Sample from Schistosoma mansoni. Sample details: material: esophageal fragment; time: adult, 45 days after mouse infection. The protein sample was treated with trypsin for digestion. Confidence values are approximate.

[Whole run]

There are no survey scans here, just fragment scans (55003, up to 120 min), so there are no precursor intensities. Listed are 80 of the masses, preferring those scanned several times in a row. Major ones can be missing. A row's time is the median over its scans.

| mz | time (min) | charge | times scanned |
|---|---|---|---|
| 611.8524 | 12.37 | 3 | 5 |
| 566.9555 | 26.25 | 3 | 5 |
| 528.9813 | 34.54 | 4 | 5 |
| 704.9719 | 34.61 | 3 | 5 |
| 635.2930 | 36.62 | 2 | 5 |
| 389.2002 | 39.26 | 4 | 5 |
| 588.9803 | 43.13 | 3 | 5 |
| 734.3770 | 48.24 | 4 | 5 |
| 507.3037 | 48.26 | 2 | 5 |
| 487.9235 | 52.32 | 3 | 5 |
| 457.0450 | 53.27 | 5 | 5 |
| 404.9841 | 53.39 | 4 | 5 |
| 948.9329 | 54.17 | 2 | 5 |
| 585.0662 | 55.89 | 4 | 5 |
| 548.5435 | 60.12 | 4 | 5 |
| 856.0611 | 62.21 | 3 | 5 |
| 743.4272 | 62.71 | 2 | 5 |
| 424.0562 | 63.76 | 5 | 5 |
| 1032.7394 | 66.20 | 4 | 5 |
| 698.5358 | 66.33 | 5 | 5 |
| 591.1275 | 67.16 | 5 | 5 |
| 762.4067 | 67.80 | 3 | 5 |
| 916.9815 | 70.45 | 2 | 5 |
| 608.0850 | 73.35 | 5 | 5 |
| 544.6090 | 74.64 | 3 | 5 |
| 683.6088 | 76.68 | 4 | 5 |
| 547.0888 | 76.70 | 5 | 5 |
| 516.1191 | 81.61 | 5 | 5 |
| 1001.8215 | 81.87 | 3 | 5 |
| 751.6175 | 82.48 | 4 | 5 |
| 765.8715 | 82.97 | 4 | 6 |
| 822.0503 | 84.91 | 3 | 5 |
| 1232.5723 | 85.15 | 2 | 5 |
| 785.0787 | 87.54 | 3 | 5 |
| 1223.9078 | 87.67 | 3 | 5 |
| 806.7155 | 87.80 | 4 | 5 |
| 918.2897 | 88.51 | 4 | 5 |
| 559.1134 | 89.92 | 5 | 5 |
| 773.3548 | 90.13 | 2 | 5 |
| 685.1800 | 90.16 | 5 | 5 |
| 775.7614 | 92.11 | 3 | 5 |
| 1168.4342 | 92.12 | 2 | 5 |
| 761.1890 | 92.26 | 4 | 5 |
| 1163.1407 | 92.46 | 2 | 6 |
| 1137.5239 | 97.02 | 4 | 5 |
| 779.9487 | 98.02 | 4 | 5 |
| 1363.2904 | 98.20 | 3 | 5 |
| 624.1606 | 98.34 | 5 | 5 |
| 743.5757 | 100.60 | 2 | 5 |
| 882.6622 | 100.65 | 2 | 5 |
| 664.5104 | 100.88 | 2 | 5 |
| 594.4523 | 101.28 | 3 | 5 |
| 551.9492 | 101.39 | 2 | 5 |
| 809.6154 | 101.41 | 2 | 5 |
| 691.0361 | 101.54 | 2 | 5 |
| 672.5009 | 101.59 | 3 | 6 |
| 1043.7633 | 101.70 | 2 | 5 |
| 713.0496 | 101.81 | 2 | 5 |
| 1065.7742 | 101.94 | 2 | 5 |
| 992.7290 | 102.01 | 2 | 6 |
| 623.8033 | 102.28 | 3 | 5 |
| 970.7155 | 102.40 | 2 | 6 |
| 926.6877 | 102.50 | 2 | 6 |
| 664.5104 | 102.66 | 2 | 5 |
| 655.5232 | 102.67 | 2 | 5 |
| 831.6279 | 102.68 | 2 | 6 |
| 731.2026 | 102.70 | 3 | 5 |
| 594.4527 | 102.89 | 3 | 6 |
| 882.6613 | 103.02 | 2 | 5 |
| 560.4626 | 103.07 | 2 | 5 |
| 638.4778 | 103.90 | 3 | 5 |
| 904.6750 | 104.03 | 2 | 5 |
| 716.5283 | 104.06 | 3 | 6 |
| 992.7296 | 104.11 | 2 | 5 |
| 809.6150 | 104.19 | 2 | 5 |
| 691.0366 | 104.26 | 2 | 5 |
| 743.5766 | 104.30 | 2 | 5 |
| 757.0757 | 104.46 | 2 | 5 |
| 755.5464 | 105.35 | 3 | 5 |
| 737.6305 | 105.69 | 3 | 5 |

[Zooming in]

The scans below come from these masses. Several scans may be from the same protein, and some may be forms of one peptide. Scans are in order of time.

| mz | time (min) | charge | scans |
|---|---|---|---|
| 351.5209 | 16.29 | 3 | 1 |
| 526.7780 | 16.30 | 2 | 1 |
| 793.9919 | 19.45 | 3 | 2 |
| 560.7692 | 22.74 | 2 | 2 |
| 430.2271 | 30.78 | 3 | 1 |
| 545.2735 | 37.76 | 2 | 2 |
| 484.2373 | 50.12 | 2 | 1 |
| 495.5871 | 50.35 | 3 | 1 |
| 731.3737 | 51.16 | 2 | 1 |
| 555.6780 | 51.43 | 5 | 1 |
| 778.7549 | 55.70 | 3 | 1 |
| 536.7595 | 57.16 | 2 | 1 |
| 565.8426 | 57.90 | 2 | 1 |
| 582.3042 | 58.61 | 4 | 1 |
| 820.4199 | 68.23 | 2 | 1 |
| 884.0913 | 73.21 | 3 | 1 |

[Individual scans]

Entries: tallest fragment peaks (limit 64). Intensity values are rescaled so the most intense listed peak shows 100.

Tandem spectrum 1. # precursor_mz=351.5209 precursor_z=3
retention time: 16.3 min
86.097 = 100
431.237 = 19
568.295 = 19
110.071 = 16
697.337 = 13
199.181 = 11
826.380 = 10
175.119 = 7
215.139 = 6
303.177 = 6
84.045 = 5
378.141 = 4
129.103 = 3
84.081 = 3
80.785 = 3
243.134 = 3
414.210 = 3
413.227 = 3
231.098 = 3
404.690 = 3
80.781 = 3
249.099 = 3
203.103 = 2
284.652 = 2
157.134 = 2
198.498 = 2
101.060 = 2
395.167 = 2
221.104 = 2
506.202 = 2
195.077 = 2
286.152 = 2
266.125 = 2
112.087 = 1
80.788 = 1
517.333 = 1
Assigned peaks: 86.097 [imm(L/I)]; 431.237 [y3]; 568.295 [y4]; 110.071 [imm(H)]; 697.337 [y5]; 199.181 [a2]; 826.380 [y6]; 175.119 [y1]; 215.139 [IE-CO internal]; 303.177 [y2]; 84.045 [imm(E-H2O)]; 243.134 [IE internal]; 414.210 [y3-NH3]; 413.227 [y3-H2O]; 404.690 [y6-H2O^2+]; 284.652 [y4^2+]; 395.167 [EHQ internal]; 286.152 [y2-NH3]; 266.125 [HQ internal]; 112.087 [imm(R-NH3)]
Likeliest peptide: LIEEHQQR - high
From: Polyadenylate-binding protein (G4VQ61)

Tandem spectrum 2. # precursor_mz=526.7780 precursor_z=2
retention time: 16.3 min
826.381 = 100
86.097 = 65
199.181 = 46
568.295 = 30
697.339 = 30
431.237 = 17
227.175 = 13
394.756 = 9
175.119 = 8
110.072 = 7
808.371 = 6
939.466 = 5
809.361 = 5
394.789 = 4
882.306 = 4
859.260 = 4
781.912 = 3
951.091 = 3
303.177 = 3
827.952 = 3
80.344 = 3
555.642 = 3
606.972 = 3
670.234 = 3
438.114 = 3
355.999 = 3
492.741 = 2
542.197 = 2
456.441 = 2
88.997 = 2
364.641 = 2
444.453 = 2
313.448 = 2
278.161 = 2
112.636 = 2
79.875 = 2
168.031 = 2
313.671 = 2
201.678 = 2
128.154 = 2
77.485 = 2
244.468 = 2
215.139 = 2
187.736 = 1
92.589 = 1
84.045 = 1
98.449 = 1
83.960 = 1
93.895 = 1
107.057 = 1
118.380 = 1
The same neutral mass as scan 1, in a different charge state and at about the same time. The peaks in common include that scan's y1, y2, y3, y4, y5 and y6.
Assigned peaks: 826.381 [y6]; 86.097 [imm(L/I)]; 199.181 [a2]; 568.295 [y4]; 697.339 [y5]; 431.237 [y3]; 227.175 [b2]; 175.119 [y1]; 110.072 [imm(H)]; 808.371 [y6-H2O]; 939.466 [y7]; 809.361 [y6-NH3]; 303.177 [y2]; 84.045 [imm(E-H2O)]
Likeliest peptide: LIEEHQQR - high
From: Polyadenylate-binding protein (G4VQ61)

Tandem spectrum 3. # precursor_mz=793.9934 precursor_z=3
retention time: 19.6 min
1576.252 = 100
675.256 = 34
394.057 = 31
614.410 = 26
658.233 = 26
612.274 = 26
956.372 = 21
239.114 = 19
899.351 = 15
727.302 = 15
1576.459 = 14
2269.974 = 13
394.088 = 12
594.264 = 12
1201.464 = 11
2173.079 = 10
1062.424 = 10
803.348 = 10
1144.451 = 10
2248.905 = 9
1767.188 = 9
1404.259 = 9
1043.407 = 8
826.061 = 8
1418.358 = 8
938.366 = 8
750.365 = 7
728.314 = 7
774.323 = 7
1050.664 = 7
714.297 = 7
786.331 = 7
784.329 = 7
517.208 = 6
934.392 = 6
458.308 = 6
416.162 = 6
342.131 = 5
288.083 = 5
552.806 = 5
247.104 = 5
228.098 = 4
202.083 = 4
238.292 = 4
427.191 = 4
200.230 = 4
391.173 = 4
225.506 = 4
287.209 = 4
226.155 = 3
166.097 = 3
Assigned peaks: 675.256 [y6]; 658.233 [y6-NH3]; 612.274 [b6]; 956.372 [b10]; 239.114 [b2]; 899.351 [b9]; 727.302 [b7]; 594.264 [b6-H2O]; 1201.464 [b13]; 1062.424 [y22-H2O^2+]; 803.348 [y7]; 1144.451 [b12]; 1043.407 [b11]; 938.366 [b10-H2O]; 786.331 [y7-NH3]; 784.329 [b8]; 934.392 [y8]; 342.131 [PED internal]; 288.083 [N[Deamidated]GD internal]; 247.104 [y2]; 202.083 [SN internal]; 427.191 [b4]; 226.155 [KP internal]
Likeliest peptide: HTSTGQN[Deamidated]GDGSTGTGSMKPEDSNN - high
From: Polyadenylate-binding protein (G4VQ61)

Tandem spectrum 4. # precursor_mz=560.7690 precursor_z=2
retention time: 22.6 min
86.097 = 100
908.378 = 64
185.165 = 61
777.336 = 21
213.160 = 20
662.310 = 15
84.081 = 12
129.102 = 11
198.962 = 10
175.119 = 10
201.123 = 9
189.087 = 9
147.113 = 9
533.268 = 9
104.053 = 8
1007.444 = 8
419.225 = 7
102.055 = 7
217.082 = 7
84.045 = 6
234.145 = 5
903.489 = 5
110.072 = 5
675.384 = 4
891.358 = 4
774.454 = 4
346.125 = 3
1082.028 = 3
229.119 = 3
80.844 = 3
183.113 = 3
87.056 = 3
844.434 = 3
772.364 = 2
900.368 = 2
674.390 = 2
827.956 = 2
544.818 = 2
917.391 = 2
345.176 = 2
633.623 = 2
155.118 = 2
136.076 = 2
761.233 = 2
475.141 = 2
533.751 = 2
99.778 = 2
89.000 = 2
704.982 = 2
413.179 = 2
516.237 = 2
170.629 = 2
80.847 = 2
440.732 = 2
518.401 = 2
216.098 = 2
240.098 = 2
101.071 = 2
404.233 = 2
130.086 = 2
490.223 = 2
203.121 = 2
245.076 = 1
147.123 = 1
Assigned peaks: 86.097 [imm(L/I)]; 908.378 [y8]; 185.165 [a2]; 777.336 [y7]; 213.160 [b2]; 662.310 [y6]; 84.081 [imm(K-NH3)]; 129.102 [y1-H2O]; 147.113 [y1]; 533.268 [y5]; 104.053 [imm(M)]; 1007.444 [y9]; 419.225 [y4]; 102.055 [imm(E)]; 217.082 [DE-CO internal]; 84.045 [imm(E-H2O)]; 234.145 [y2]; 891.358 [y8-NH3]; 87.056 [imm(N)]; 345.176 [y3-NH3]; 516.237 [y5-NH3]; 216.098 [QS internal]; 101.071 [imm(Q)]; 130.086 [y1-NH3]; 245.076 [DE internal]
Likeliest peptide: IVMDENGQSK - high
From: Polyadenylate-binding protein (G4VQ61)

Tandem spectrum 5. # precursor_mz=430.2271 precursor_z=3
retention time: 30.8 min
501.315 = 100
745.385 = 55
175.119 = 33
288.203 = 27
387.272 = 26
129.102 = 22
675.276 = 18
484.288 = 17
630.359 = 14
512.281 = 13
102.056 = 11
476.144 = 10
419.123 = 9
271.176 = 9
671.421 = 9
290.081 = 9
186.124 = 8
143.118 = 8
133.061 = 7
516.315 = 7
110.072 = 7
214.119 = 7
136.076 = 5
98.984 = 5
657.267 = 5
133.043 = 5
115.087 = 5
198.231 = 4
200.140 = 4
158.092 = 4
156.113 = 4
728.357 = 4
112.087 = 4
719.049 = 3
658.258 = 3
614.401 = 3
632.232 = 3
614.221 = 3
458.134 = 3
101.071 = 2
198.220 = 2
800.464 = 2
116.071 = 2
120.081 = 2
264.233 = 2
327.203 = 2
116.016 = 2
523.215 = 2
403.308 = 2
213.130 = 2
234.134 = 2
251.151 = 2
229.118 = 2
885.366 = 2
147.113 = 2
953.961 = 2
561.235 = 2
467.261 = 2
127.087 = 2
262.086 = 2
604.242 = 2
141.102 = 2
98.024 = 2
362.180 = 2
Assigned peaks: 501.315 [y4]; 175.119 [y1]; 288.203 [y2]; 387.272 [y3]; 675.276 [b6]; 484.288 [y4-NH3]; 102.056 [imm(E)]; 476.144 [C[Carbamidomethyl]EEG internal]; 419.123 [C[Carbamidomethyl]EE internal]; 271.176 [y2-NH3]; 671.421 [y6]; 290.081 [C[Carbamidomethyl]E internal]; 186.124 [NV-CO internal]; 214.119 [NV internal]; 657.267 [b6-H2O]; 133.043 [imm(C(cam))]; 200.140 [b2]; 158.092 [y1-NH3]; 112.087 [imm(R-NH3)]; 614.401 [y5]; 800.464 [y7]; 327.203 [INV internal]; 262.086 [C[Carbamidomethyl]E-CO internal]
Likeliest peptide: AKC[Carbamidomethyl]EEGINVLR - high
From: Polyadenylate-binding protein (G4VQ61)

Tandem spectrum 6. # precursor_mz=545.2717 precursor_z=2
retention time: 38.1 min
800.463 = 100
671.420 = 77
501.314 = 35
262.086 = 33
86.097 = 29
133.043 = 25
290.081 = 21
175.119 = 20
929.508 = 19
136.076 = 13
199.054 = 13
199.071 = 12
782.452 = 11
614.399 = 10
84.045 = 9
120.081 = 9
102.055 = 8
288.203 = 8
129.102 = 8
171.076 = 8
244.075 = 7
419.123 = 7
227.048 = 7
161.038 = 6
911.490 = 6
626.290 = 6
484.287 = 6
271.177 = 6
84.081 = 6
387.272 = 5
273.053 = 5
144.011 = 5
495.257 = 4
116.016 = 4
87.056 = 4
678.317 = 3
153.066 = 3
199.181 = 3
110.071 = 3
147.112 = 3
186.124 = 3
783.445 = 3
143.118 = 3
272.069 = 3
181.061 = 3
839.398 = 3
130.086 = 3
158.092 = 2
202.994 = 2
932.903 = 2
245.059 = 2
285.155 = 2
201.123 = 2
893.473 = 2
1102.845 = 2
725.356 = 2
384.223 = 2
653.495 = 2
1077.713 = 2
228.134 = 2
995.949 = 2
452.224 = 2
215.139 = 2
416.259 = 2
Against scan 5, the neutral mass is about 199.13 Da lighter. Recurring here: that scan's y1, y2, y3, y4, y5, y6 and y7.
Assigned peaks: 800.463 [y7]; 671.420 [y6]; 501.314 [y4]; 262.086 [a2]; 86.097 [imm(L/I)]; 133.043 [a1]; 290.081 [b2]; 175.119 [y1]; 929.508 [y8]; 782.452 [y7-H2O]; 614.399 [y5]; 84.045 [imm(E-H2O)]; 102.055 [imm(E)]; 288.203 [y2]; 419.123 [b3]; 911.490 [y8-H2O]; 484.287 [y4-NH3]; 271.177 [y2-NH3]; 387.272 [y3]; 87.056 [imm(N)]; 272.069 [b2-H2O]; 158.092 [y1-NH3]; 285.155 [GIN internal]; 384.223 [GINV internal]; 228.134 [IN internal]
Likeliest peptide: C[Carbamidomethyl]EEGINVLR - high
From: Polyadenylate-binding protein (G4VQ61)

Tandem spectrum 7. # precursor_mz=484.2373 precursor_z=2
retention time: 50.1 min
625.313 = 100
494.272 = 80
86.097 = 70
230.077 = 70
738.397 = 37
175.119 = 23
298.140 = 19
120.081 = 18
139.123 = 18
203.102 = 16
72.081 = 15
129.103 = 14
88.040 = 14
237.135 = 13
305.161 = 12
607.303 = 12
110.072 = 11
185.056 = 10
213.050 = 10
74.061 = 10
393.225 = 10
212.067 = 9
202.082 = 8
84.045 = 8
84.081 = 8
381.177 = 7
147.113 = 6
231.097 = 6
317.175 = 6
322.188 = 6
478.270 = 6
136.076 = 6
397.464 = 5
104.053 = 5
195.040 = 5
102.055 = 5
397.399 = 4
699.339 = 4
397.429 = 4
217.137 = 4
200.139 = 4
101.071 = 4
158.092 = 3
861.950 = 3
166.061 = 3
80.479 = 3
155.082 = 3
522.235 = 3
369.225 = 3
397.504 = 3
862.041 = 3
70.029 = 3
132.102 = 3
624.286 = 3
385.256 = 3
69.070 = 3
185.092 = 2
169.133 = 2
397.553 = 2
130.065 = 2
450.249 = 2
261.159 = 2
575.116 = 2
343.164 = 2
Assigned peaks: 625.313 [y5]; 494.272 [y4]; 86.097 [imm(L/I)]; 230.077 [b2]; 738.397 [y6]; 175.119 [y1]; 120.081 [imm(F)]; 88.040 [a1]; 305.161 [y2-NH3]; 607.303 [y5-H2O]; 213.050 [b2-NH3]; 74.061 [imm(T)]; 393.225 [y3]; 212.067 [b2-H2O]; 202.082 [a2]; 322.188 [y2]; 104.053 [imm(M)]; 158.092 [y1-NH3]; 343.164 [b3]
Likeliest peptide: DNIMTAFR - high
From: RNA helicase (A0A3Q0KS67)

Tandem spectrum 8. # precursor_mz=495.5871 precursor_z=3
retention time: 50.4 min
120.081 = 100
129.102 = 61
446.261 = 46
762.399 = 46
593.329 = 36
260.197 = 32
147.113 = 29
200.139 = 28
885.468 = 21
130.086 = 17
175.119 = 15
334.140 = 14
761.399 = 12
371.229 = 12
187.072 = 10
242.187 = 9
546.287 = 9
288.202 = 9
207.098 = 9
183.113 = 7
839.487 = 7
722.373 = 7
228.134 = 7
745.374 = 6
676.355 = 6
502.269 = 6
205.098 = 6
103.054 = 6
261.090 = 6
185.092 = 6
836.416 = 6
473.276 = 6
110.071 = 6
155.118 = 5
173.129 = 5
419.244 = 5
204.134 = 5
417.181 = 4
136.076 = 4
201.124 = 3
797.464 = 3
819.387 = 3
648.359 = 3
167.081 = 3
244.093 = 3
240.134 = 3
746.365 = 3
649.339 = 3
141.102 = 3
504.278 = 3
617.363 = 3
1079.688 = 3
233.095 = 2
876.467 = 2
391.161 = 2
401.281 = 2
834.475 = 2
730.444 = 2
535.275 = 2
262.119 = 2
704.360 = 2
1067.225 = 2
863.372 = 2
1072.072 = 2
Assigned peaks: 120.081 [imm(F)]; 129.102 [y1-H2O]; 446.261 [y4]; 593.329 [y5]; 260.197 [y2]; 147.113 [y1]; 130.086 [y1-NH3]; 334.140 [EFG internal]; 371.229 [b3]; 187.072 [GE internal]; 242.187 [b2]; 722.373 [y6]; 745.374 [b6-H2O]; 502.269 [b4]; 205.098 [FG internal]; 261.090 [EM internal]; 836.416 [y7]; 819.387 [y7-NH3]; 244.093 [NE internal]; 649.339 [b5]; 233.095 [EM-CO internal]; 391.161 [FNE internal]; 262.119 [FN internal]; 704.360 [y6-H2O]
Likeliest peptide: LKEMFNEFGEIK - high
From: Polyadenylate-binding protein (G4VQ61)

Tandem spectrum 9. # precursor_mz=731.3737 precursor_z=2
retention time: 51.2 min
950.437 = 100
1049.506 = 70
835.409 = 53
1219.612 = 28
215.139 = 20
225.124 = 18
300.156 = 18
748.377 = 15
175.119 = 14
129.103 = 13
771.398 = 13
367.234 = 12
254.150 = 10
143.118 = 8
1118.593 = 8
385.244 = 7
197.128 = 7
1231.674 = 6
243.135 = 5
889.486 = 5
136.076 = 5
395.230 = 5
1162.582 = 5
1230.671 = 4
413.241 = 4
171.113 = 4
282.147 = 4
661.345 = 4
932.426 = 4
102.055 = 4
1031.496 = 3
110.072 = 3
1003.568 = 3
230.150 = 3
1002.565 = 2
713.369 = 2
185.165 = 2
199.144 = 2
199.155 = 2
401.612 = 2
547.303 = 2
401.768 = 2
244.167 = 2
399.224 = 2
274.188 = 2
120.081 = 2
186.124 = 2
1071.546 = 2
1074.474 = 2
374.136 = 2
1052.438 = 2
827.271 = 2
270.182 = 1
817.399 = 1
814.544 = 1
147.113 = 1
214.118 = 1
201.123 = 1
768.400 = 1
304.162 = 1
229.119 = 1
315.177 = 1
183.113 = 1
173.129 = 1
Assigned peaks: 950.437 [y8]; 1049.506 [y9]; 835.409 [y7]; 1219.612 [y11]; 215.139 [a2]; 225.124 [b2-H2O]; 300.156 [b3]; 748.377 [y6]; 175.119 [y1]; 143.118 [LG-CO internal]; 385.244 [a4]; 243.135 [b2]; 395.230 [b4-H2O]; 1162.582 [y10]; 413.241 [b4]; 171.113 [LG internal]; 282.147 [b3-H2O]; 661.345 [y5]; 932.426 [y8-H2O]; 102.055 [a1]; 1031.496 [y9-H2O]; 547.303 [y4]; 274.188 [y2]; 270.182 [GLV internal]; 817.399 [y7-H2O]
Likeliest peptide: ELGLVDSSNC[Carbamidomethyl]LVR - high
From: Replication protein A subunit (A0A3Q0KKE1)

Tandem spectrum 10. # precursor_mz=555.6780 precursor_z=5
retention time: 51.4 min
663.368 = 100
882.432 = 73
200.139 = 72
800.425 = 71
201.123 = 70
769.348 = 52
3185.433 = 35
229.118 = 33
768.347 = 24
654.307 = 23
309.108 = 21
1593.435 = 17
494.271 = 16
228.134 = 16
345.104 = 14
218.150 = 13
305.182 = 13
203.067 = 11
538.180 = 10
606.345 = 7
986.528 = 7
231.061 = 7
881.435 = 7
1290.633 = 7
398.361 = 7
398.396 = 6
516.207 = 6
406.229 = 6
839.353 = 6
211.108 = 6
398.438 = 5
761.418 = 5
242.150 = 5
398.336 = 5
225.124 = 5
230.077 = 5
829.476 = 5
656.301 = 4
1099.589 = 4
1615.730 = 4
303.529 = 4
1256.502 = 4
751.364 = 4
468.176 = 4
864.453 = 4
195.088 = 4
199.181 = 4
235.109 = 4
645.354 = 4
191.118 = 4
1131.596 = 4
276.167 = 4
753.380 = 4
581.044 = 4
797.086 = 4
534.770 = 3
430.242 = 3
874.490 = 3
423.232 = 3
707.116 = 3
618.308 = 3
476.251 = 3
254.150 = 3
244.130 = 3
Assigned peaks: 663.368 [y7]; 200.139 [a2]; 800.425 [y8]; 201.123 [y2-NH3]; 229.118 [LD internal]; 228.134 [b2]; 345.104 [DDN internal]; 218.150 [y2]; 305.182 [y3]; 203.067 [DD-CO internal]; 606.345 [y6]; 986.528 [y10]; 231.061 [DD internal]; 406.229 [y4]; 211.108 [b2-NH3]; 230.077 [DN internal]; 195.088 [HG internal]; 235.109 [FS internal]; 645.354 [y7-H2O]; 244.130 [DK internal]
Likeliest peptide: NLDDNIDDKRLEEAFSVHGSITSAK - fairly high
From: Polyadenylate-binding protein (G4VQ61)

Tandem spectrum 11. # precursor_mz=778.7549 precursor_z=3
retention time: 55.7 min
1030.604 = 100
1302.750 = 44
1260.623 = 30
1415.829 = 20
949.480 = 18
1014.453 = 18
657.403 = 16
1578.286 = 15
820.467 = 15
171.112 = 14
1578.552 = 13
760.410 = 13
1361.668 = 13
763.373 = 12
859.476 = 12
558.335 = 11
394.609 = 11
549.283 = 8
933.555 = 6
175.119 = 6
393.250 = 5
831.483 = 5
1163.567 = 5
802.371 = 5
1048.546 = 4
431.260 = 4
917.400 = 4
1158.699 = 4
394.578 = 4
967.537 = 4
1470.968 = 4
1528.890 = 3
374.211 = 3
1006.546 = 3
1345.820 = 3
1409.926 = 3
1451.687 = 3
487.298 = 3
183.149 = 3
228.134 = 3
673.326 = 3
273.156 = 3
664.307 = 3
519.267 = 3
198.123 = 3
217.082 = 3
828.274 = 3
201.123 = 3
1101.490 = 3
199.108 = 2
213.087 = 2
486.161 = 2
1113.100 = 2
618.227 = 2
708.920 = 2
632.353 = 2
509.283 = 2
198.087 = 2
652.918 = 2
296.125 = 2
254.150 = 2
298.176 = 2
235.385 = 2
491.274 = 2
Assigned peaks: 1030.604 [y9]; 1302.750 [y12]; 1415.829 [y13]; 657.403 [y6]; 820.467 [y7]; 171.112 [b2]; 558.335 [y5]; 933.555 [y8]; 175.119 [y1]; 1158.699 [y10]; 374.211 [y3]; 487.298 [y4]; 273.156 [GSK internal]; 217.082 [TD internal]; 201.123 [VT internal]; 254.150 [b3-H2O]
Likeliest peptide: AVTDM[Oxidation]NGTIIGSKPLYVALAQR - high
From: Polyadenylate-binding protein (G4VQ61)
Further peaks fit a co-eluting peptide: VPTPDVSVVDLTC[Carbamidomethyl]R/2 at m/z 779.40, with 298.176 [b3]; 549.283 [y4]; 664.307 [y5]; 763.373 [y6]; 949.480 [y8]; 1048.546 [y9]; 1163.567 [y10]; 1260.623 [y11]; 1361.668 [y12]

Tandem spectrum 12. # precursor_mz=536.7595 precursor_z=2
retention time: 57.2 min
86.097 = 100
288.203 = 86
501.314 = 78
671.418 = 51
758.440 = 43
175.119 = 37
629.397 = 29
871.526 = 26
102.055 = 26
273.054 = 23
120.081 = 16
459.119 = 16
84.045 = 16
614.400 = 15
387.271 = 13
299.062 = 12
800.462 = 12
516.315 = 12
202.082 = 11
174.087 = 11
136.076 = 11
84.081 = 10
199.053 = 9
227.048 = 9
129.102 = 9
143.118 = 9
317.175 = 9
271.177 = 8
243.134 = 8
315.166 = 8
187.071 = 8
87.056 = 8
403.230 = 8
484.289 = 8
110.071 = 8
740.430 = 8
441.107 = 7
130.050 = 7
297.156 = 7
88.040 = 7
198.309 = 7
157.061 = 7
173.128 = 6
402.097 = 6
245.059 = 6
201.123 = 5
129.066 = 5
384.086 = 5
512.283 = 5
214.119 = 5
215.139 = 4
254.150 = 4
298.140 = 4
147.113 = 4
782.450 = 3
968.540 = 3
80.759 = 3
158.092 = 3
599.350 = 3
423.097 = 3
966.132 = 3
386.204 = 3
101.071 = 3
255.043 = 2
Compared with scan 6, the neutral mass is about 17.02 Da lighter. The peaks in common include that scan's y1, y2, y3, y4, y5, y6 and y7. Moved by the same mass: that scan's b2 to 273.054, b3 to 402.097.
Assigned peaks: 86.097 [imm(L/I)]; 288.203 [y2]; 501.314 [y4]; 671.418 [y6]; 175.119 [y1]; 102.055 [imm(E)]; 273.054 [b2]; 459.119 [b4]; 84.045 [imm(E-H2O)]; 614.400 [y5]; 387.271 [y3]; 800.462 [y7]; 271.177 [y2-NH3]; 187.071 [EG internal]; 87.056 [imm(N)]; 484.289 [y4-NH3]; 441.107 [b4-H2O]; 402.097 [b3]; 245.059 [a2]; 384.086 [b3-H2O]; 214.119 [NV internal]; 782.450 [y7-H2O]; 158.092 [y1-NH3]; 255.043 [b2-H2O]
Likeliest peptide: C[Pyro-carbamidomethyl]EEGINVLR - medium
From: Polyadenylate-binding protein (G4VQ61), if the peptide is right

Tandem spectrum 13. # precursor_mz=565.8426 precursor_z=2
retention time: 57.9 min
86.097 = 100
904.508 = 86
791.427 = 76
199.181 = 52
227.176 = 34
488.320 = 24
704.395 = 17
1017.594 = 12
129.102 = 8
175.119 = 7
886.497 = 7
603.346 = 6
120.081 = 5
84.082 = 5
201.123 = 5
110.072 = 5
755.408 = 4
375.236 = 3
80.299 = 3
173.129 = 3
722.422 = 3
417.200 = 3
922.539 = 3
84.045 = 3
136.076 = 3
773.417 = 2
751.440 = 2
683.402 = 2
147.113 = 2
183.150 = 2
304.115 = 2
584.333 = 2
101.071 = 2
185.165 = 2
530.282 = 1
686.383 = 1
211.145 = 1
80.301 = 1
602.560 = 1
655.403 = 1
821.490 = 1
Assigned peaks: 86.097 [imm(L/I)]; 904.508 [y8]; 791.427 [y7]; 199.181 [a2]; 227.176 [b2]; 488.320 [y4]; 704.395 [y6]; 1017.594 [y9]; 175.119 [y1]; 886.497 [y8-H2O]; 603.346 [y5]; 201.123 [IS internal]; 375.236 [y3]; 173.129 [IS-CO internal]; 417.200 [ISTD internal]; 773.417 [y7-H2O]; 304.115 [STD internal]; 686.383 [y6-H2O]
Likeliest peptide: ILISTDLLSR - high
From: RNA helicase (A0A3Q0KS67)

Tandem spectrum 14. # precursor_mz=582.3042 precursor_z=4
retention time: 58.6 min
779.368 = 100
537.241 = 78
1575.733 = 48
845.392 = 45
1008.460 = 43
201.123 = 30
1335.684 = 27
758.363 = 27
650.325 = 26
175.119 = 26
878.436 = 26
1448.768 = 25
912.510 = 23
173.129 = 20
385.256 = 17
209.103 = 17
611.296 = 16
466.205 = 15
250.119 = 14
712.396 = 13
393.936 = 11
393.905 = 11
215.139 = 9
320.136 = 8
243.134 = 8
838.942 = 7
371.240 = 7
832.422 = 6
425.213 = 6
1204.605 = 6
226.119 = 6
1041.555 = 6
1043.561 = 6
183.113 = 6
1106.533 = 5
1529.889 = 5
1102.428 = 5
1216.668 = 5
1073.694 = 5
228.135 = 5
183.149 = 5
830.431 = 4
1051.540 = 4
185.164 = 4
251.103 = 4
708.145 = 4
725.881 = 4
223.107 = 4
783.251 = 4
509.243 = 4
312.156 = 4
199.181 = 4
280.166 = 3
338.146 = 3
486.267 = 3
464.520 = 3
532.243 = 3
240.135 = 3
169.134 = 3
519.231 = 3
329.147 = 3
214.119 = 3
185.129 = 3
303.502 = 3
Assigned peaks: 779.368 [b7]; 537.241 [b5]; 201.123 [SL internal]; 1335.684 [y11]; 650.325 [b6]; 175.119 [y1]; 878.436 [b8]; 1448.768 [y12]; 912.510 [y8-NH3]; 173.129 [SL-CO internal]; 385.256 [y3]; 209.103 [b2]; 466.205 [b4]; 712.396 [y6-NH3]; 215.139 [LE-CO internal]; 320.136 [b3-H2O]; 243.134 [LE internal]; 838.942 [y14^2+]; 1204.605 [y10-NH3]; 1041.555 [y9-NH3]; 183.113 [SL-H2O internal]; 228.135 [LN internal]; 830.431 [y14-NH3^2+]; 509.243 [a5]; 338.146 [b3]; 519.231 [b5-H2O]; 329.147 [AEQ internal]; 185.129 [AL internal]
Likeliest peptide: HAEQALEVLNYESLMGRPIR - high
From: Polyadenylate-binding protein (G4VQ61)

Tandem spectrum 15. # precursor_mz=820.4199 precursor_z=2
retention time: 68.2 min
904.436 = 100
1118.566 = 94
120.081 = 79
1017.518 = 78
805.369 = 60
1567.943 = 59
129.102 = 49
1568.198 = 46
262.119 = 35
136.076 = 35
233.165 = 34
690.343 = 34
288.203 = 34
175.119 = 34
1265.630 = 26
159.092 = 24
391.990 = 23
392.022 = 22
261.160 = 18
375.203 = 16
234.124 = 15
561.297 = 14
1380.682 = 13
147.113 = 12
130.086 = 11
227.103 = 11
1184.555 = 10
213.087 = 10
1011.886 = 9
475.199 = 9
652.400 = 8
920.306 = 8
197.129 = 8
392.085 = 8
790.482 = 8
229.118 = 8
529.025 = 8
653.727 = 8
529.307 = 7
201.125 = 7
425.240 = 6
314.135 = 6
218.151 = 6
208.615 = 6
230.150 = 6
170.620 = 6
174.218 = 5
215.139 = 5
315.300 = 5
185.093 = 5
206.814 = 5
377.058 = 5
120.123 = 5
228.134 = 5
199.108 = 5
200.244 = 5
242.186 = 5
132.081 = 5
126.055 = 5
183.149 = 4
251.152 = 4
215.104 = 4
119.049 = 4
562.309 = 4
Assigned peaks: 904.436 [y8]; 1118.566 [y10]; 120.081 [imm(F)]; 1017.518 [y9]; 805.369 [y7]; 262.119 [FN internal]; 233.165 [a2]; 690.343 [y6]; 288.203 [y2]; 175.119 [y1]; 1265.630 [y11]; 261.160 [b2]; 375.203 [b3]; 234.124 [FN-CO internal]; 561.297 [y5]; 197.129 [TL-H2O internal]; 215.139 [TL internal]; 215.104 [VD internal]
Likeliest peptide: LFNFTLVDESGEIR - high
From: Replication protein A subunit (A0A3Q0KKE1)

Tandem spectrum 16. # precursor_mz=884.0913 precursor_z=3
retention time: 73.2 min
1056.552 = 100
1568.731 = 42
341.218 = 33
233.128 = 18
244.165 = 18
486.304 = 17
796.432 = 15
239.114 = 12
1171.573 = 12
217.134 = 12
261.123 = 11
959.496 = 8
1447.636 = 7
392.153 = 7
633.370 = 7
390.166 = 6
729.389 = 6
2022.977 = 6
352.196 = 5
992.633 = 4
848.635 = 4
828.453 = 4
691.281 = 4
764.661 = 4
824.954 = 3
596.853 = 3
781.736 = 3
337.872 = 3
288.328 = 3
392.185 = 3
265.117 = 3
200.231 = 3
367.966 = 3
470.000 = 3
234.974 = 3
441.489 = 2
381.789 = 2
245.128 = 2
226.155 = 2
Assigned peaks: 1056.552 [y8]; 233.128 [PY-CO internal]; 486.304 [y4]; 796.432 [y6]; 1171.573 [y9]; 217.134 [a2]; 261.123 [PY internal]; 959.496 [y7]; 633.370 [y5]; 390.166 [PYE internal]; 265.117 [TY internal]; 245.128 [b2]
Likeliest peptide: FPYELTYAHDELDPYYFPTLR - fairly high
From: Secreted protein (A0A3Q0KV36)

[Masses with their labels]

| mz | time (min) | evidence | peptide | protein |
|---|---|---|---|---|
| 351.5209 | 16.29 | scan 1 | LIEEHQQR | Polyadenylate-binding protein (G4VQ61) |
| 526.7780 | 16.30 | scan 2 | LIEEHQQR | Polyadenylate-binding protein (G4VQ61) |
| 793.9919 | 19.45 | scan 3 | HTSTGQN[Deamidated]GDGSTGTGSMKPEDSNN | Polyadenylate-binding protein (G4VQ61) |
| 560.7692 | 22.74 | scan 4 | IVMDENGQSK | Polyadenylate-binding protein (G4VQ61) |
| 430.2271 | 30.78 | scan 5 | AKC[Carbamidomethyl]EEGINVLR | Polyadenylate-binding protein (G4VQ61) |
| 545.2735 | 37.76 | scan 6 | C[Carbamidomethyl]EEGINVLR | Polyadenylate-binding protein (G4VQ61) |
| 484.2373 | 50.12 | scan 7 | DNIMTAFR | RNA helicase (A0A3Q0KS67) |
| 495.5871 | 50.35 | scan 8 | LKEMFNEFGEIK | Polyadenylate-binding protein (G4VQ61) |
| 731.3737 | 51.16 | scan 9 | ELGLVDSSNC[Carbamidomethyl]LVR | Replication protein A subunit (A0A3Q0KKE1) |
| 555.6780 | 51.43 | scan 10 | NLDDNIDDKRLEEAFSVHGSITSAK | Polyadenylate-binding protein (G4VQ61) |
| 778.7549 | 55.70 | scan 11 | AVTDM[Oxidation]NGTIIGSKPLYVALAQR | Polyadenylate-binding protein (G4VQ61) |
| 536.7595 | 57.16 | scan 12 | C[Pyro-carbamidomethyl]EEGINVLR (uncertain) | Polyadenylate-binding protein (G4VQ61), if the peptide is right |
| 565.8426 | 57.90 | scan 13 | ILISTDLLSR | RNA helicase (A0A3Q0KS67) |
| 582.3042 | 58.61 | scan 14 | HAEQALEVLNYESLMGRPIR | Polyadenylate-binding protein (G4VQ61) |
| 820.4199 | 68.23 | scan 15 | LFNFTLVDESGEIR | Replication protein A subunit (A0A3Q0KKE1) |
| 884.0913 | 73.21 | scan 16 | FPYELTYAHDELDPYYFPTLR | Secreted protein (A0A3Q0KV36) |

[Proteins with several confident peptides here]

- Scans 1, 2, 3, 4, 5, 6, 8, 10, 11 and 14: 9 peptides of Polyadenylate-binding protein (G4VQ61). These scans cover residues 66-85, 132-141, 208-219, 302-326, 352-373, 381-388, 679-689 and 703-726 of its 726 residues. Scan 12 may belong here too.
- Scans 7 and 13: 2 peptides of RNA helicase (A0A3Q0KS67). These scans cover residues 295-302 and 308-317 of its 389 residues.
- Scans 9 and 15: 2 peptides of Replication protein A subunit (A0A3Q0KKE1). These scans cover residues 179-192 and 305-317 of its 590 residues.